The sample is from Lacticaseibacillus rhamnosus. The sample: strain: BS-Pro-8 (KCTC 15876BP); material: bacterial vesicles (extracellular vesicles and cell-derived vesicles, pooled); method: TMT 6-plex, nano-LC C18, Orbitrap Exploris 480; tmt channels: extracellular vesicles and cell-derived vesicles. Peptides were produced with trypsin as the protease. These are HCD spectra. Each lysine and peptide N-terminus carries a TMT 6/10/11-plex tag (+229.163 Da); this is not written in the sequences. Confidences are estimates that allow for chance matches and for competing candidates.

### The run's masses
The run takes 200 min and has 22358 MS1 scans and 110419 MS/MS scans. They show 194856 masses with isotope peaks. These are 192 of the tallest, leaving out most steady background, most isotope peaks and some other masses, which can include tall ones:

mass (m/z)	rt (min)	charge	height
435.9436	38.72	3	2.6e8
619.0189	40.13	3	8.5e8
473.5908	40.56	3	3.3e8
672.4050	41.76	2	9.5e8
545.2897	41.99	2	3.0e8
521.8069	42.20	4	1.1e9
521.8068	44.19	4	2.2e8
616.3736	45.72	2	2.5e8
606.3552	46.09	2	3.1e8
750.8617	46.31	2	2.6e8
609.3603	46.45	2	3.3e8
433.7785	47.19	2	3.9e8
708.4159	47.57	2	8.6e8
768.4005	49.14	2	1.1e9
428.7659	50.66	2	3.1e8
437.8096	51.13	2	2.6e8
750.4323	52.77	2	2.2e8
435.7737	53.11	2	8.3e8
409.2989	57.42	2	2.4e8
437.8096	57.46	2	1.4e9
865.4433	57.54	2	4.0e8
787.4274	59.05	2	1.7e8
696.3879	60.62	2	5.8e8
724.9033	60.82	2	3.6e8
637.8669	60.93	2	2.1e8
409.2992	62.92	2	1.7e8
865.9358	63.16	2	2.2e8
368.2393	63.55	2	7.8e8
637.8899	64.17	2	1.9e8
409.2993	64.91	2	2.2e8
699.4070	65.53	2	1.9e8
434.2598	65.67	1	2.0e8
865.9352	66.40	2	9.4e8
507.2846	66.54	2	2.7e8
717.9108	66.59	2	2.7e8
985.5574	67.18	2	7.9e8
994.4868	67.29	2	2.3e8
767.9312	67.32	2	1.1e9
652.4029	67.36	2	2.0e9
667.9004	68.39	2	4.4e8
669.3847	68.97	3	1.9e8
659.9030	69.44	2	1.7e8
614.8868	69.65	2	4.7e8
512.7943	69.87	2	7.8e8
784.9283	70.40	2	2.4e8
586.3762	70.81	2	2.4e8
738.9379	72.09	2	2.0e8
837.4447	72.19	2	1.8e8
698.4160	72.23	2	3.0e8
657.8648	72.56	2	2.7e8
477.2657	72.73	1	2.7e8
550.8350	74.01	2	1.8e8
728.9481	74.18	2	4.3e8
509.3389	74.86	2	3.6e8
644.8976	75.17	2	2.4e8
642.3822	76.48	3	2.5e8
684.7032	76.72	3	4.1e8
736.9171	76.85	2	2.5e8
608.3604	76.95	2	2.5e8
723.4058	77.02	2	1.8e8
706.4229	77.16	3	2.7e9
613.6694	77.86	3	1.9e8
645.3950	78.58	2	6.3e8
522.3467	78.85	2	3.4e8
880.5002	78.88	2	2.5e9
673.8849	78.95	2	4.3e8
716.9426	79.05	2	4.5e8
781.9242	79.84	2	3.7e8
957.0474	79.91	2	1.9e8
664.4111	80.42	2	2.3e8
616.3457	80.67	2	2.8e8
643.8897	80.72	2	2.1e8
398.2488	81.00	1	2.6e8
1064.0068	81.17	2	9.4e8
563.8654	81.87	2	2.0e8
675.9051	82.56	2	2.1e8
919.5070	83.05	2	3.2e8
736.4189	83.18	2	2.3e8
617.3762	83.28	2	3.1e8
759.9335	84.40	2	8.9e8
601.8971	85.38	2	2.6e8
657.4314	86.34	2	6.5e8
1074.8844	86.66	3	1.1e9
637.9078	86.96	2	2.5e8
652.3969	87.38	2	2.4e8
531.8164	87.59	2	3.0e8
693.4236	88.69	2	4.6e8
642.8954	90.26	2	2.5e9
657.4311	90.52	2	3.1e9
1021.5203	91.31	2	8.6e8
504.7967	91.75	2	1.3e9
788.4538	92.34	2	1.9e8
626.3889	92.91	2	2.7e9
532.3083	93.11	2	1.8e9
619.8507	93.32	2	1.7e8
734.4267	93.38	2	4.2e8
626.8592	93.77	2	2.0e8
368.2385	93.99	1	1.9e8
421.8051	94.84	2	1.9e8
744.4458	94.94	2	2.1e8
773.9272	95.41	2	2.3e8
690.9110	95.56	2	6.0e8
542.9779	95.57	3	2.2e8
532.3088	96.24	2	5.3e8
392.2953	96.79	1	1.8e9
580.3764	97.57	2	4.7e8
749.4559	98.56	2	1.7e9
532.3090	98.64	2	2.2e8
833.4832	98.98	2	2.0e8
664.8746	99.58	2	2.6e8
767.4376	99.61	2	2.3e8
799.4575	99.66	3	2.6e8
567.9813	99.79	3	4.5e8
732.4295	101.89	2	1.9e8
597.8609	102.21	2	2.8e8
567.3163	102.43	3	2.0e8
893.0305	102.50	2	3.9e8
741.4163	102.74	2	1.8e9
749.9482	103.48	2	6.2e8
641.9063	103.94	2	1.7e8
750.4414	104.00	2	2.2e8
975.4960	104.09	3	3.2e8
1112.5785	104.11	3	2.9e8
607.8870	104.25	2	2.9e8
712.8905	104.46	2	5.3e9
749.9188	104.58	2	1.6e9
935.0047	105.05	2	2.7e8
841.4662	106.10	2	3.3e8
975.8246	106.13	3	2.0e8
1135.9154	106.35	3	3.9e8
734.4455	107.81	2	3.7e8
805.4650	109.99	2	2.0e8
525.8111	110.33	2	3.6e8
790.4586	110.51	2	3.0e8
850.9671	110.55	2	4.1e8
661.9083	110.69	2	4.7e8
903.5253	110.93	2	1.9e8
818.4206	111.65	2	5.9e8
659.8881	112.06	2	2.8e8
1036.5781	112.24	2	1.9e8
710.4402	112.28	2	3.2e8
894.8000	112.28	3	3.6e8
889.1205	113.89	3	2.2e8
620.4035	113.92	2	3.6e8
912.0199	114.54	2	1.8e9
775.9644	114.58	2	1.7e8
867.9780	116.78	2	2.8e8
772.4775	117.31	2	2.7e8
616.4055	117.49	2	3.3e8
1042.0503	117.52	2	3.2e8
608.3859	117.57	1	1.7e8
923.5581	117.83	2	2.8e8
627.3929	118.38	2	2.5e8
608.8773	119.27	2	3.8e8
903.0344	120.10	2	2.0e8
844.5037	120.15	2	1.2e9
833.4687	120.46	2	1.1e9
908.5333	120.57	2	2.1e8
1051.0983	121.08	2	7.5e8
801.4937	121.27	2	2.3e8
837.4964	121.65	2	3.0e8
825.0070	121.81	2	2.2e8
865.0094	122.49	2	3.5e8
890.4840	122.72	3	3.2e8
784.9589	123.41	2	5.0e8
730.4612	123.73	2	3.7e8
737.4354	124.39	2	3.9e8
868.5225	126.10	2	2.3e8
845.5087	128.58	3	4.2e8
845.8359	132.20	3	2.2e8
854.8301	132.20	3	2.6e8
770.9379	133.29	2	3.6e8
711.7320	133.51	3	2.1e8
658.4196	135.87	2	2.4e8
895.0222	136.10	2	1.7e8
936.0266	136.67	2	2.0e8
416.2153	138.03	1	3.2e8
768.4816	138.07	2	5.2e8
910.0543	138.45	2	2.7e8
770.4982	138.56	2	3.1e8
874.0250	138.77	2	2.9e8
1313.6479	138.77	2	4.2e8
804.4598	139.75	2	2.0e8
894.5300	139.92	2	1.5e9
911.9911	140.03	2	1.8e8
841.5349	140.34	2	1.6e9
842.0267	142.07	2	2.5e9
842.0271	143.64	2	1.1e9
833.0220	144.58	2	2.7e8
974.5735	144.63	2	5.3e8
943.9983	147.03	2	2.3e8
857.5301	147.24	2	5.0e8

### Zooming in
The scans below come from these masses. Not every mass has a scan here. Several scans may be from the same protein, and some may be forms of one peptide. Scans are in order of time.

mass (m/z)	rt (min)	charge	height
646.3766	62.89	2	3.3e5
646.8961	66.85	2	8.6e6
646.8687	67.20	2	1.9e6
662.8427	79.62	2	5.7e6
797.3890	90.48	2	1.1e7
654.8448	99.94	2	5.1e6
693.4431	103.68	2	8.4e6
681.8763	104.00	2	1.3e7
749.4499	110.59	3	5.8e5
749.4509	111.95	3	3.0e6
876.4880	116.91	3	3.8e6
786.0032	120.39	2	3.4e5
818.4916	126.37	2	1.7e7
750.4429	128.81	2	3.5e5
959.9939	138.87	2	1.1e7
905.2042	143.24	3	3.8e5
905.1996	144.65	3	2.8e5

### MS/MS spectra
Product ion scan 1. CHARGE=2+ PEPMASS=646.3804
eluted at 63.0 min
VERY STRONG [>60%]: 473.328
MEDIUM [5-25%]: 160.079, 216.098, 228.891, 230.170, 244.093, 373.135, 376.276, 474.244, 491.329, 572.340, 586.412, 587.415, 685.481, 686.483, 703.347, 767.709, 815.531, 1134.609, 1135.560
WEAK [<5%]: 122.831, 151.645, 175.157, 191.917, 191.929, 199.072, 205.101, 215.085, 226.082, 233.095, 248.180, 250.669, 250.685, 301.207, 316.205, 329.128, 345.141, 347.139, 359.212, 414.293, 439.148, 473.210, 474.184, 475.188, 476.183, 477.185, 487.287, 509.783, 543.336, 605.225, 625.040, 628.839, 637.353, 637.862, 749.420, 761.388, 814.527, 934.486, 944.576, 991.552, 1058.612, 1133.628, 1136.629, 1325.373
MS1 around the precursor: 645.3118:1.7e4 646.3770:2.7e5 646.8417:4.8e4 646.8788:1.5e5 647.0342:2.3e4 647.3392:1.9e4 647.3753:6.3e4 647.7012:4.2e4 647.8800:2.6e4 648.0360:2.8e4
First choice: ALEANGMK (0.90)
Matched peaks: y1 at 376.276, y5 at 749.420, y7 at 991.552, b1 at 301.207, b2 at 414.293, b3 at 543.336, precursor-NH3++ at 637.862, whole tag at 230.170

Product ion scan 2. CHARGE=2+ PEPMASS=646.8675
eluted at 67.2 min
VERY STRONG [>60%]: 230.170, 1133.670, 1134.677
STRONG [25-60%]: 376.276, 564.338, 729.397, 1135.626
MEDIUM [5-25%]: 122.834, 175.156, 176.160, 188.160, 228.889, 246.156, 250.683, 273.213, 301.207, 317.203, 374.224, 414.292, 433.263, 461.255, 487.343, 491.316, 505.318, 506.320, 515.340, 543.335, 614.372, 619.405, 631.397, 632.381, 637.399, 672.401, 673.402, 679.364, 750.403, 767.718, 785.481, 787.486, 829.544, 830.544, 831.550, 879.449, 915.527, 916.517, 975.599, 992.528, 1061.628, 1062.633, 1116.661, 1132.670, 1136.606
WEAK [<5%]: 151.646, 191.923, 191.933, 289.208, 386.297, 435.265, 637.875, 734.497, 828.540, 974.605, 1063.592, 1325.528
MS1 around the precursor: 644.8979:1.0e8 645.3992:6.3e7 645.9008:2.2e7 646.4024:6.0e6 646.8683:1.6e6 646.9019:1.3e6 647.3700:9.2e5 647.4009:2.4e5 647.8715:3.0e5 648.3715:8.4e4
Compared with scan 1, the neutral mass is about 0.97 Da heavier. Shared peaks include scan 1's b1, b2, b3 and y1. Moved by the same mass: scan 1's y5 to 750.403, y7 to 992.528.
First choice: ALEAN(deam)GMK (0.99)
Matched peaks: y1 at 376.276, y3 at 564.338, y4 at 679.364, y5 at 750.403, y6 at 879.449, y7 at 992.528, b1 at 301.207, b2 at 414.292, b3 at 543.335, b4 at 614.372, b5 at 729.397, a1 at 273.213, a2 at 386.297, a3 at 515.340, whole tag at 230.170

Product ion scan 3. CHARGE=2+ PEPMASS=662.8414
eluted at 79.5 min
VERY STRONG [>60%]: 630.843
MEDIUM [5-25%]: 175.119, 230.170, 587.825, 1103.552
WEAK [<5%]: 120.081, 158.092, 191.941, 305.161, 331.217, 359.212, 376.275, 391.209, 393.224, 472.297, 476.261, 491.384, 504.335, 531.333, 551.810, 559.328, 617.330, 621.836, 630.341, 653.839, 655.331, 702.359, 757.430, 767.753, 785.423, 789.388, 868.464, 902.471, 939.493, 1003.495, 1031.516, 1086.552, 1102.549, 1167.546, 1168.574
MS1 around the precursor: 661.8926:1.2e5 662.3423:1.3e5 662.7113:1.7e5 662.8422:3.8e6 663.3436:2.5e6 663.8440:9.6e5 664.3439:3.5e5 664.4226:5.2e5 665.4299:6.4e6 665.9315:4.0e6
First choice: ELSPEM(ox)AFR (0.99)
Matched peaks: y1 at 175.119, y3 at 393.224, b1 at 359.212, b2 at 472.297, b3 at 559.328, b5 at 785.423, b7 at 1003.495, y1-NH3 at 158.092, y2-NH3 at 305.161, y4-CH4SO at 476.261, y6-CH4SO at 702.359, y7-CH4SO at 789.388, y8-CH4SO at 902.471, b6-CH4SO at 868.464, b7-CH4SO at 939.493, a1 at 331.217, a3 at 531.333, a5 at 757.430, precursor-CH4SO++ at 630.843, precursor-H2O++ at 653.839, imm(F) at 120.081, whole tag at 230.170

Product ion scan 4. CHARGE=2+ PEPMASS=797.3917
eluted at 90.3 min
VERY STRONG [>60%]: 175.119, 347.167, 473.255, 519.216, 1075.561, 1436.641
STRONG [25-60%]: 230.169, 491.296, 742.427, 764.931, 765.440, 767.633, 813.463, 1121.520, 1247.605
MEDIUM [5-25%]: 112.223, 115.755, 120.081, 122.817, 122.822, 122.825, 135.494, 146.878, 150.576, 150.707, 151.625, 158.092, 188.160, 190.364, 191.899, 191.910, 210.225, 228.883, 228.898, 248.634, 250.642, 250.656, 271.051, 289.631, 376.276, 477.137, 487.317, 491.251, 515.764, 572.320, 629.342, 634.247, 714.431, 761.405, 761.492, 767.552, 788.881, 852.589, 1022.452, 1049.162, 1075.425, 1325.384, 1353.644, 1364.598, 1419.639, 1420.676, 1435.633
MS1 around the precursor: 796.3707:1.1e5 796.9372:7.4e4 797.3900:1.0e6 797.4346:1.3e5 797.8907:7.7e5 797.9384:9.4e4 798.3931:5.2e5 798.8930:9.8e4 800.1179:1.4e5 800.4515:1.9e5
First choice: GADVGLAFDGDGDR (0.99)
Matched peaks: y1 at 175.119, y3 at 347.167, y5 at 519.216, y6 at 634.247, y10 at 1022.452, y11 at 1121.520, b3 at 473.255, b4 at 572.320, b5 at 629.342, b6 at 742.427, b7 at 813.463, b9 at 1075.561, b11 at 1247.605, b13 at 1419.639, y1-NH3 at 158.092, a6 at 714.431, precursor-NH3++ at 788.881, imm(F) at 120.081, whole tag at 230.169

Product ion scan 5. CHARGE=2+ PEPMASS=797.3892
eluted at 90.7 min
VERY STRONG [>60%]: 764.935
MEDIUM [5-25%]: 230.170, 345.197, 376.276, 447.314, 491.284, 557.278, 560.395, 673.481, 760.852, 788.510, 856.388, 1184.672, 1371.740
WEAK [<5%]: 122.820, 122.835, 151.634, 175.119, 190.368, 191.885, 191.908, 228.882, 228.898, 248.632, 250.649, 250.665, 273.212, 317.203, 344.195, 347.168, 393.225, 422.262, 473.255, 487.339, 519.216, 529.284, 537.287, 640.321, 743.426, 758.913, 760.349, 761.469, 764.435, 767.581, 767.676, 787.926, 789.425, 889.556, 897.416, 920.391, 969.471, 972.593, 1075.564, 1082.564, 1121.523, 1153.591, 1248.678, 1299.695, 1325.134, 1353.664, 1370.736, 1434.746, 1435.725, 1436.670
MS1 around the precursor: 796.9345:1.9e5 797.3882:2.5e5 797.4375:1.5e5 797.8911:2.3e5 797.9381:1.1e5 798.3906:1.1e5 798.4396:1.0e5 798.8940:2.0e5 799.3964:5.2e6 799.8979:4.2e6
Same precursor as scan 4 and at about the same time. The peaks in common include scan 4's b3, b9, y1, y3, y5 and y11.
First choice: GADVGLAFDGDGDR (0.90)
Matched peaks: y1 at 175.119, y3 at 347.168, y5 at 519.216, y11 at 1121.523, b3 at 473.255, b9 at 1075.564, whole tag at 230.170

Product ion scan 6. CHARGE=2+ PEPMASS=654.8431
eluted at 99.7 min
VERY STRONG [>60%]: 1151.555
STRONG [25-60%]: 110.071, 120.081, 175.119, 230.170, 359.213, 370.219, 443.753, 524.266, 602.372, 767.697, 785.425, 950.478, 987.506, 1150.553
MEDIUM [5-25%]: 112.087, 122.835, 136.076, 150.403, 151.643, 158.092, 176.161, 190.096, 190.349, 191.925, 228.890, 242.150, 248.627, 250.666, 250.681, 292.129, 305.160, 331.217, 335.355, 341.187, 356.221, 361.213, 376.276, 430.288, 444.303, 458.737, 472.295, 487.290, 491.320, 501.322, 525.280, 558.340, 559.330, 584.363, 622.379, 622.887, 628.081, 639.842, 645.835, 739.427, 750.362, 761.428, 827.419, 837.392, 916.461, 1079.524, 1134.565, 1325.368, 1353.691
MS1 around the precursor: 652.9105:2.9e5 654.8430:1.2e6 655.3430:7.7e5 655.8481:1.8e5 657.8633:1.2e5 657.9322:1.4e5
Compared with scan 3, the neutral mass is about 16.00 Da lighter. Shared peaks include scan 3's b1, b2, b3, b5 and y1. Moved by the same mass: scan 3's b7 to 987.506.
First choice: ELSPEMAFR (0.99)
Matched peaks: y1 at 175.119, y4 at 524.266, y6 at 750.362, y7 at 837.392, y8 at 950.478, b1 at 359.213, b2 at 472.295, b3 at 559.330, b5 at 785.425, b6 at 916.461, b7 at 987.506, b8 at 1134.565, y1-NH3 at 158.092, y2-NH3 at 305.160, a1 at 331.217, a2 at 444.303, precursor-H2O++ at 645.835, imm(R-NH3) at 112.087, imm(F) at 120.081, whole tag at 230.170

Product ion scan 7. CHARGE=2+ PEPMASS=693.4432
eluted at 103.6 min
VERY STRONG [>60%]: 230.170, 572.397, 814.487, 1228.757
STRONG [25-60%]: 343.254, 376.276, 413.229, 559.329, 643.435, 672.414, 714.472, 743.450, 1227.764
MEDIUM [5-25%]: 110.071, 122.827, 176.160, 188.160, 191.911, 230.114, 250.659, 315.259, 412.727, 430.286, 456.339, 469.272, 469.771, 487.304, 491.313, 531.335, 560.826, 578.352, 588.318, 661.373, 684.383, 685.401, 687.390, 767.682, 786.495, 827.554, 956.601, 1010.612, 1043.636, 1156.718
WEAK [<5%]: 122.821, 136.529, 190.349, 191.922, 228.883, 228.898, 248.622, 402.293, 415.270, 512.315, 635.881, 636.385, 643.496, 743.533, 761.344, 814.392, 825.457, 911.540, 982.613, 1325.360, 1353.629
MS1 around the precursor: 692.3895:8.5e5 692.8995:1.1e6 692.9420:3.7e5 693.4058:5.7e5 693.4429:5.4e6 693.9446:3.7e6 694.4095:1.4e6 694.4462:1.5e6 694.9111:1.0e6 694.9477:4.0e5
First choice: LSELAAPVK (0.99)
Matched peaks: y1 at 376.276, y3 at 572.397, y4 at 643.435, y5 at 714.472, y6 at 827.554, y7 at 956.601, y8 at 1043.636, b1 at 343.254, b2 at 430.286, b3 at 559.329, b4 at 672.414, b5 at 743.450, b6 at 814.487, b7 at 911.540, b8 at 1010.612, a1 at 315.259, a2 at 402.293, a3 at 531.335, a6 at 786.495, a8 at 982.613, whole tag at 230.170

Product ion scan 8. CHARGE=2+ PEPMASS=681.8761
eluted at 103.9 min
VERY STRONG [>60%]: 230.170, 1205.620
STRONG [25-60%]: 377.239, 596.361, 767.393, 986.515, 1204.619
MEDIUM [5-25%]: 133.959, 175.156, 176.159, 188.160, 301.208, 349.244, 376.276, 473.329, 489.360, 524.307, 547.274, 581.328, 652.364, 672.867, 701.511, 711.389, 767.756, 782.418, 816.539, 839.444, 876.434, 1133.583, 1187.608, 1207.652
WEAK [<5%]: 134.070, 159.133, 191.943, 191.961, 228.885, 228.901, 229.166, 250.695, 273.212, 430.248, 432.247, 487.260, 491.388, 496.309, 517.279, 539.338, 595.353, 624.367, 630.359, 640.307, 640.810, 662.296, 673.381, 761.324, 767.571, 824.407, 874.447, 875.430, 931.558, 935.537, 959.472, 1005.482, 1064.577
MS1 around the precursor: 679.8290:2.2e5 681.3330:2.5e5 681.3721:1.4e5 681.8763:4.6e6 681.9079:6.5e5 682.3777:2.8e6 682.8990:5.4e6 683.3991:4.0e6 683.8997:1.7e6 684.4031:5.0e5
First choice: FFGADGYK (0.99)
Matched peaks: y1 at 376.276, y2 at 539.338, y3 at 596.361, y4 at 711.389, y5 at 782.418, y6 at 839.444, y7 at 986.515, b1 at 377.239, b2 at 524.307, b3 at 581.328, b4 at 652.364, b5 at 767.393, b6 at 824.407, a1 at 349.244, a2 at 496.309, a4 at 624.367, precursor-H2O++ at 672.867, whole tag at 230.170

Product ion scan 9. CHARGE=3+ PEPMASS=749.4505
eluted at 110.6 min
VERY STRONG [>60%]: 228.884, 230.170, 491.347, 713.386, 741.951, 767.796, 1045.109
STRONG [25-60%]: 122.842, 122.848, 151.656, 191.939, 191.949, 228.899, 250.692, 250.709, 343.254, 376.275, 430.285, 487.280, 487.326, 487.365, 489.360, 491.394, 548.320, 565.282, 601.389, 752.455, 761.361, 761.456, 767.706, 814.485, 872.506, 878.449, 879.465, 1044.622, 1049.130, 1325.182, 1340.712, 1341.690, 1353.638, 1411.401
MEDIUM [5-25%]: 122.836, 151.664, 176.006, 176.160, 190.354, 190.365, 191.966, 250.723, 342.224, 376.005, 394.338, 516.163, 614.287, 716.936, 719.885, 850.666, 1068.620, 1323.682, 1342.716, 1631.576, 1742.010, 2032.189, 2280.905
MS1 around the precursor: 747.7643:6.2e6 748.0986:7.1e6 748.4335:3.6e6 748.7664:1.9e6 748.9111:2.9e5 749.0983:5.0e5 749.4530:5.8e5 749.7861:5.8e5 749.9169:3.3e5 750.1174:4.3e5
Against scan 7, the neutral mass is about 860.46 Da heavier. The peaks in common include scan 7's b1, b2, b6 and y1.
First choice: LSELAAPVKDYPQK (0.90)
Matched peaks: y1 at 376.275, y3 at 601.389, y5 at 879.465, y8++ at 716.936, y9++ at 752.455, b1 at 343.254, b2 at 430.285, b6 at 814.485, b10++ at 741.951, whole tag at 230.170

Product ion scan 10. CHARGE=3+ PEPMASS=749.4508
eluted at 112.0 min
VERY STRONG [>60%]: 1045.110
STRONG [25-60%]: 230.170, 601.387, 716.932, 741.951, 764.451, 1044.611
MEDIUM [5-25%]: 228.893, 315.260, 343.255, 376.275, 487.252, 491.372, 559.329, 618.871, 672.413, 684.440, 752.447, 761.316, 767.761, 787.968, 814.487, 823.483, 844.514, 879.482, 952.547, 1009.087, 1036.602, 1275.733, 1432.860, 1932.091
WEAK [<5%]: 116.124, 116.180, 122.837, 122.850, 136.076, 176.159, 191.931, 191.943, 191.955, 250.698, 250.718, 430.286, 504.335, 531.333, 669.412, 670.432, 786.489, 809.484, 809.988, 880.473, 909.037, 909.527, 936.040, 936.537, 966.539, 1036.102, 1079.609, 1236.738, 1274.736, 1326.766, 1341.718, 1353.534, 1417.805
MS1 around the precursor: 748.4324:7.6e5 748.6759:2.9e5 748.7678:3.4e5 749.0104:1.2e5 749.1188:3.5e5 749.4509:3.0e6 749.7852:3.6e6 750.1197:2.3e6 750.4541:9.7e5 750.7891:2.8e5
The same precursor as scan 9. Recurring here: scan 9's b2, b6, b10++, y1, y3, y5, y8++ and y9++.
First choice: LSELAAPVKDYPQK (0.99)
Matched peaks: y1 at 376.275, y2 at 504.335, y3 at 601.387, y4 at 764.451, y5 at 879.482, y6 at 1236.738, y6++ at 618.871, y8 at 1432.860, y8++ at 716.932, y9++ at 752.447, y10++ at 787.968, y11++ at 844.514, y12++ at 909.037, y13++ at 952.547, b1 at 343.255, b2 at 430.286, b3 at 559.329, b4 at 672.413, b6 at 814.487, b9++ at 684.440, b10++ at 741.951, b11++ at 823.483, b13++ at 936.040, a1 at 315.260, a3 at 531.333, a6 at 786.489, internal PVKD at 669.412, imm(Y) at 136.076, whole tag at 230.170, b13++ isotope at 936.537

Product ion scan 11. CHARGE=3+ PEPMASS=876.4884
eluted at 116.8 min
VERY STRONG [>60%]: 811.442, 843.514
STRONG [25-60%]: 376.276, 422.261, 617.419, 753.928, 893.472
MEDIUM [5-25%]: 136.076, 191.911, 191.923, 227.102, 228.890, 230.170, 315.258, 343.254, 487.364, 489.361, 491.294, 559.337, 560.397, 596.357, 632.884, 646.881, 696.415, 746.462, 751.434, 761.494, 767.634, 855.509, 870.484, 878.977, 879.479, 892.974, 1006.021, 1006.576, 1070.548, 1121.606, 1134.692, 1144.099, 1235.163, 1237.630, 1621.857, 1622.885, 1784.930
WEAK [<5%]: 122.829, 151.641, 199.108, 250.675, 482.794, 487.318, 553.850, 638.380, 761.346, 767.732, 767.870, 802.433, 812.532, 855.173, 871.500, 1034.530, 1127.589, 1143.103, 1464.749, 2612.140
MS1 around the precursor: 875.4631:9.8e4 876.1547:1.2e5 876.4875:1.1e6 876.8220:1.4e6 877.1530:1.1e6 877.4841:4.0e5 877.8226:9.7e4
First choice: LPRPAAEGLGTVDDYPEGALK (0.99)
Matched peaks: y1 at 376.276, y2 at 489.361, y3 at 560.397, y4 at 617.419, y5 at 746.462, y6 at 843.514, y6++ at 422.261, y7 at 1006.576, y8 at 1121.606, y20++ at 1143.103, b1 at 343.254, b7++ at 482.794, b9 at 1134.692, b10++ at 596.357, b11++ at 646.881, b12++ at 696.415, b13++ at 753.928, b14++ at 811.442, b15 at 1784.930, b15++ at 892.974, b17++ at 1006.021, b18++ at 1034.530, b9-NH3++ at 559.337, b14-H2O++ at 802.433, a1 at 315.258, precursor-H2O+++ at 870.484, internal PE-CO at 199.108, internal PE at 227.102, imm(Y) at 136.076, whole tag at 230.170, b15++ isotope at 893.472

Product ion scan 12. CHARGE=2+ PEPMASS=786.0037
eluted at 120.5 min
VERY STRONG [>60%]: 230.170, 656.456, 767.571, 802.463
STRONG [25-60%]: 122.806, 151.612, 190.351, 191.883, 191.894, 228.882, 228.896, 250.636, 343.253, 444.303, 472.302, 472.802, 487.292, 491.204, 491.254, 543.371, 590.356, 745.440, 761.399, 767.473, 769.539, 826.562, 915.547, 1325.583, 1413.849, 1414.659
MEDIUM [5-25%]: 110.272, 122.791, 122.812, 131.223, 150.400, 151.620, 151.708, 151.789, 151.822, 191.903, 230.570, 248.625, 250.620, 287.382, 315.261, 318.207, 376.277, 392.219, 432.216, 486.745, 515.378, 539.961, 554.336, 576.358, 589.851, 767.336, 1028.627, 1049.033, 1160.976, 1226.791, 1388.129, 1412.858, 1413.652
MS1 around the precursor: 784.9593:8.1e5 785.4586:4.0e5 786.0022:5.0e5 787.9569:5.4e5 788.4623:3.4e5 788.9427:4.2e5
First choice: LTVILGPSGAGK (0.99)
Matched peaks: y1 at 376.277, y6 at 745.440, y7 at 802.463, y8 at 915.547, y9 at 1028.627, b1 at 343.253, b2 at 444.303, b3 at 543.371, b4 at 656.456, b5 at 769.539, b6 at 826.562, a1 at 315.261, a3 at 515.378, whole tag at 230.170

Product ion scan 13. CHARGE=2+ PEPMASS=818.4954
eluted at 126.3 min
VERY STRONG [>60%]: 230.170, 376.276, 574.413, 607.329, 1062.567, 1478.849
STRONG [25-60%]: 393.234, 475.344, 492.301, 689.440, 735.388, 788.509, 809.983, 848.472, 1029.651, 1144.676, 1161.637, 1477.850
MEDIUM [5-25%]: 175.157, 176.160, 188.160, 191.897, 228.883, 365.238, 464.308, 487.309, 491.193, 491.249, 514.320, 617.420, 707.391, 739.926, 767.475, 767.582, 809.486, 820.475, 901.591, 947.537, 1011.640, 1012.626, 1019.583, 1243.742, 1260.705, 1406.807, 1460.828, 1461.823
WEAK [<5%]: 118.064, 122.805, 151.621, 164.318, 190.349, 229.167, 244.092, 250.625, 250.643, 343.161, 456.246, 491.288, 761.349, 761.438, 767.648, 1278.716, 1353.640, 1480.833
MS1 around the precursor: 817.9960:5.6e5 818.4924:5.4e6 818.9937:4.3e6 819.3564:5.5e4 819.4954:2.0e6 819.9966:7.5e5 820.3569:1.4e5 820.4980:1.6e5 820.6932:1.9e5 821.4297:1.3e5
First choice: YVDQIVDVVK (0.99)
Matched peaks: y1 at 376.276, y2 at 475.344, y3 at 574.413, y4 at 689.440, y5 at 788.509, y6 at 901.591, y7 at 1029.651, y8 at 1144.676, y9 at 1243.742, b1 at 393.234, b2 at 492.301, b3 at 607.329, b4 at 735.388, b5 at 848.472, b6 at 947.537, b7 at 1062.567, b8 at 1161.637, b9 at 1260.705, y7-H2O at 1011.640, y7-NH3 at 1012.626, a1 at 365.238, a2 at 464.308, a4 at 707.391, a5 at 820.475, precursor-H2O++ at 809.486, precursor-NH3++ at 809.983, internal DQ at 244.092, internal VDQ at 343.161, internal VDQI at 456.246, whole tag at 230.170

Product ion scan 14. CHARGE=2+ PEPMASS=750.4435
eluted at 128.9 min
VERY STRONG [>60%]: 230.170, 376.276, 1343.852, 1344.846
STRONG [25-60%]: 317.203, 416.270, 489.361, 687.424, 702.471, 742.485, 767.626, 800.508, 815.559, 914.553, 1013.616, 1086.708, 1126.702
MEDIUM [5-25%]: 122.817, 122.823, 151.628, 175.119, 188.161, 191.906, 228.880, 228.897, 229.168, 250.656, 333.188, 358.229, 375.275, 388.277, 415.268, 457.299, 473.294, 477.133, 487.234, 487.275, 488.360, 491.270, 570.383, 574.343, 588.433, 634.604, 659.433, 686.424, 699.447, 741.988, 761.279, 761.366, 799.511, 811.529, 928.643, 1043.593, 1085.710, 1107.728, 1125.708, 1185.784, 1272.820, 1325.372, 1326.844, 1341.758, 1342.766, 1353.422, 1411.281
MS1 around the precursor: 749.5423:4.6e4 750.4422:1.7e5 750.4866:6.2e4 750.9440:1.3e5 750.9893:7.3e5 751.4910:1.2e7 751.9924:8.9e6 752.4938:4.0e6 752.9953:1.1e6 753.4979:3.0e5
First choice: QVLQLLQDASR (0.90)
Matched peaks: y1 at 175.119, y3 at 333.188, y9 at 1043.593, b1 at 358.229, b2 at 457.299, b3 at 570.383, b5 at 811.529, whole tag at 230.170

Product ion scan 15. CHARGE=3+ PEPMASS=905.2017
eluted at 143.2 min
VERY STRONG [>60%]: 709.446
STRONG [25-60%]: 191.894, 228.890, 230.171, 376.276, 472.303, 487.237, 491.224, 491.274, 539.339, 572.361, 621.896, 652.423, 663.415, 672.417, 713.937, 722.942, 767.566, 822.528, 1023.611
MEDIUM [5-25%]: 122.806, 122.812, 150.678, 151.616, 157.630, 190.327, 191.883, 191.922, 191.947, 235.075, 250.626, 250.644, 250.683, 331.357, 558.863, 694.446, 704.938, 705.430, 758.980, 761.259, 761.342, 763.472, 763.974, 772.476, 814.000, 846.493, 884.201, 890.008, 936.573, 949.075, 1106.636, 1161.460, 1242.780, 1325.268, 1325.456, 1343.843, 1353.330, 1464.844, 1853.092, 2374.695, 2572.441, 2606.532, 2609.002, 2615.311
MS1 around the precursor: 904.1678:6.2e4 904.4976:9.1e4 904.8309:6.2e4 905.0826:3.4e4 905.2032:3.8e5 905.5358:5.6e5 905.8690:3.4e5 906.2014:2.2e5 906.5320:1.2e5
First choice: LKQDTVVTTVM(ox)SNLGLYK (0.99)
Matched peaks: y1 at 376.276, y2 at 539.339, y3 at 652.423, y4 at 709.446, y5 at 822.528, y6 at 936.573, y7 at 1023.611, b4++ at 472.303, b6++ at 572.361, b7 at 1242.780, b7++ at 621.896, b8 at 1343.843, b8++ at 672.417, b9++ at 722.942, b10++ at 772.476, y8-CH4SO at 1106.636, b8-H2O++ at 663.415, b9-H2O++ at 713.937, b10-H2O++ at 763.472, internal M(ox)S at 235.075, whole tag at 230.171, b10-H2O++ isotope at 763.974

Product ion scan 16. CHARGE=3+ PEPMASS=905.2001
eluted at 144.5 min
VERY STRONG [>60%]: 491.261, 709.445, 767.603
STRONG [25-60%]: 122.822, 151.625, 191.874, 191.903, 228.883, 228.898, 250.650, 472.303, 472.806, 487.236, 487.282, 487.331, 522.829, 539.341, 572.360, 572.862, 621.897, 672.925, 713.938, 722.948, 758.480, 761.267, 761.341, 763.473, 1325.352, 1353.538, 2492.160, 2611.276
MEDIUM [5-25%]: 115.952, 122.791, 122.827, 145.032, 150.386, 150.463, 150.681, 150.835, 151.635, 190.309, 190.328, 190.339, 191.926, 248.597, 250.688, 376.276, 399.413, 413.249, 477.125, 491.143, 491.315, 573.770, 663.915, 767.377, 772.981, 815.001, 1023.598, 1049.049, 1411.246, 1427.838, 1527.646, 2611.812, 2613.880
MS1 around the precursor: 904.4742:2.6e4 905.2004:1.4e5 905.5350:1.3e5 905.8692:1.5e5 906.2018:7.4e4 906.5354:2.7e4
The same precursor as scan 15. Shared peaks include that scan's b4++, b6++, b7++, b9++, y1, y2, y4 and y7.
First choice: LKQDTVVTTVM(ox)SNLGLYK (0.99)
Matched peaks: y1 at 376.276, y2 at 539.341, y4 at 709.445, y7 at 1023.598, b4++ at 472.303, b5++ at 522.829, b6++ at 572.360, b7++ at 621.897, b9++ at 722.948, b8-NH3++ at 663.915, b9-NH3 at 1427.838, b9-H2O++ at 713.938, b10-H2O++ at 763.473, b6++ isotope at 572.862

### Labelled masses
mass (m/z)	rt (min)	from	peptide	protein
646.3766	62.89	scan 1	ALEANGMK	glmM
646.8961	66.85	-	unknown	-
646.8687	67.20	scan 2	ALEAN(deam)GMK	glmM
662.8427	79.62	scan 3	ELSPEM(ox)AFR	glmM
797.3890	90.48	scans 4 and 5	GADVGLAFDGDGDR	glmM
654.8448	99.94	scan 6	ELSPEMAFR	glmM
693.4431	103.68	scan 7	LSELAAPVK	glmM
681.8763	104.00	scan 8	FFGADGYK	glmM
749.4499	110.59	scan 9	LSELAAPVKDYPQK	glmM
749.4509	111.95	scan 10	LSELAAPVKDYPQK	glmM
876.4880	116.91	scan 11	LPRPAAEGLGTVDDYPEGALK	glmM
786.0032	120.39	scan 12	LTVILGPSGAGK	ABC transporter ATP-binding protein (A0AAP8LW71)
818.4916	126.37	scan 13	YVDQIVDVVK	glmM
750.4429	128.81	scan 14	QVLQLLQDASR	ABC transporter ATP-binding protein (A0AAP8LW71)
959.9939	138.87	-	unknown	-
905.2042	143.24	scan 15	LKQDTVVTTVM(ox)SNLGLYK	glmM
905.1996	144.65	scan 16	LKQDTVVTTVM(ox)SNLGLYK	glmM

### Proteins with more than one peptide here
- Scans 1, 2, 3, 4, 5, 6, 7, 8, 9, 10, 11, 13, 15 and 16: 9 peptides of Phosphoglucosamine mutase (glmM, A0AAX0K2R7). These scans cover residues 17-25, 115-122, 142-162, 236-249, 279-304, 363-376 and 437-446 of its 454 residues.
- Scans 12 and 14: 2 peptides of ABC transporter ATP-binding protein (CYJ91_06265, A0AAP8LW71). These scans cover residues 35-46 and 176-186 of its 233 residues.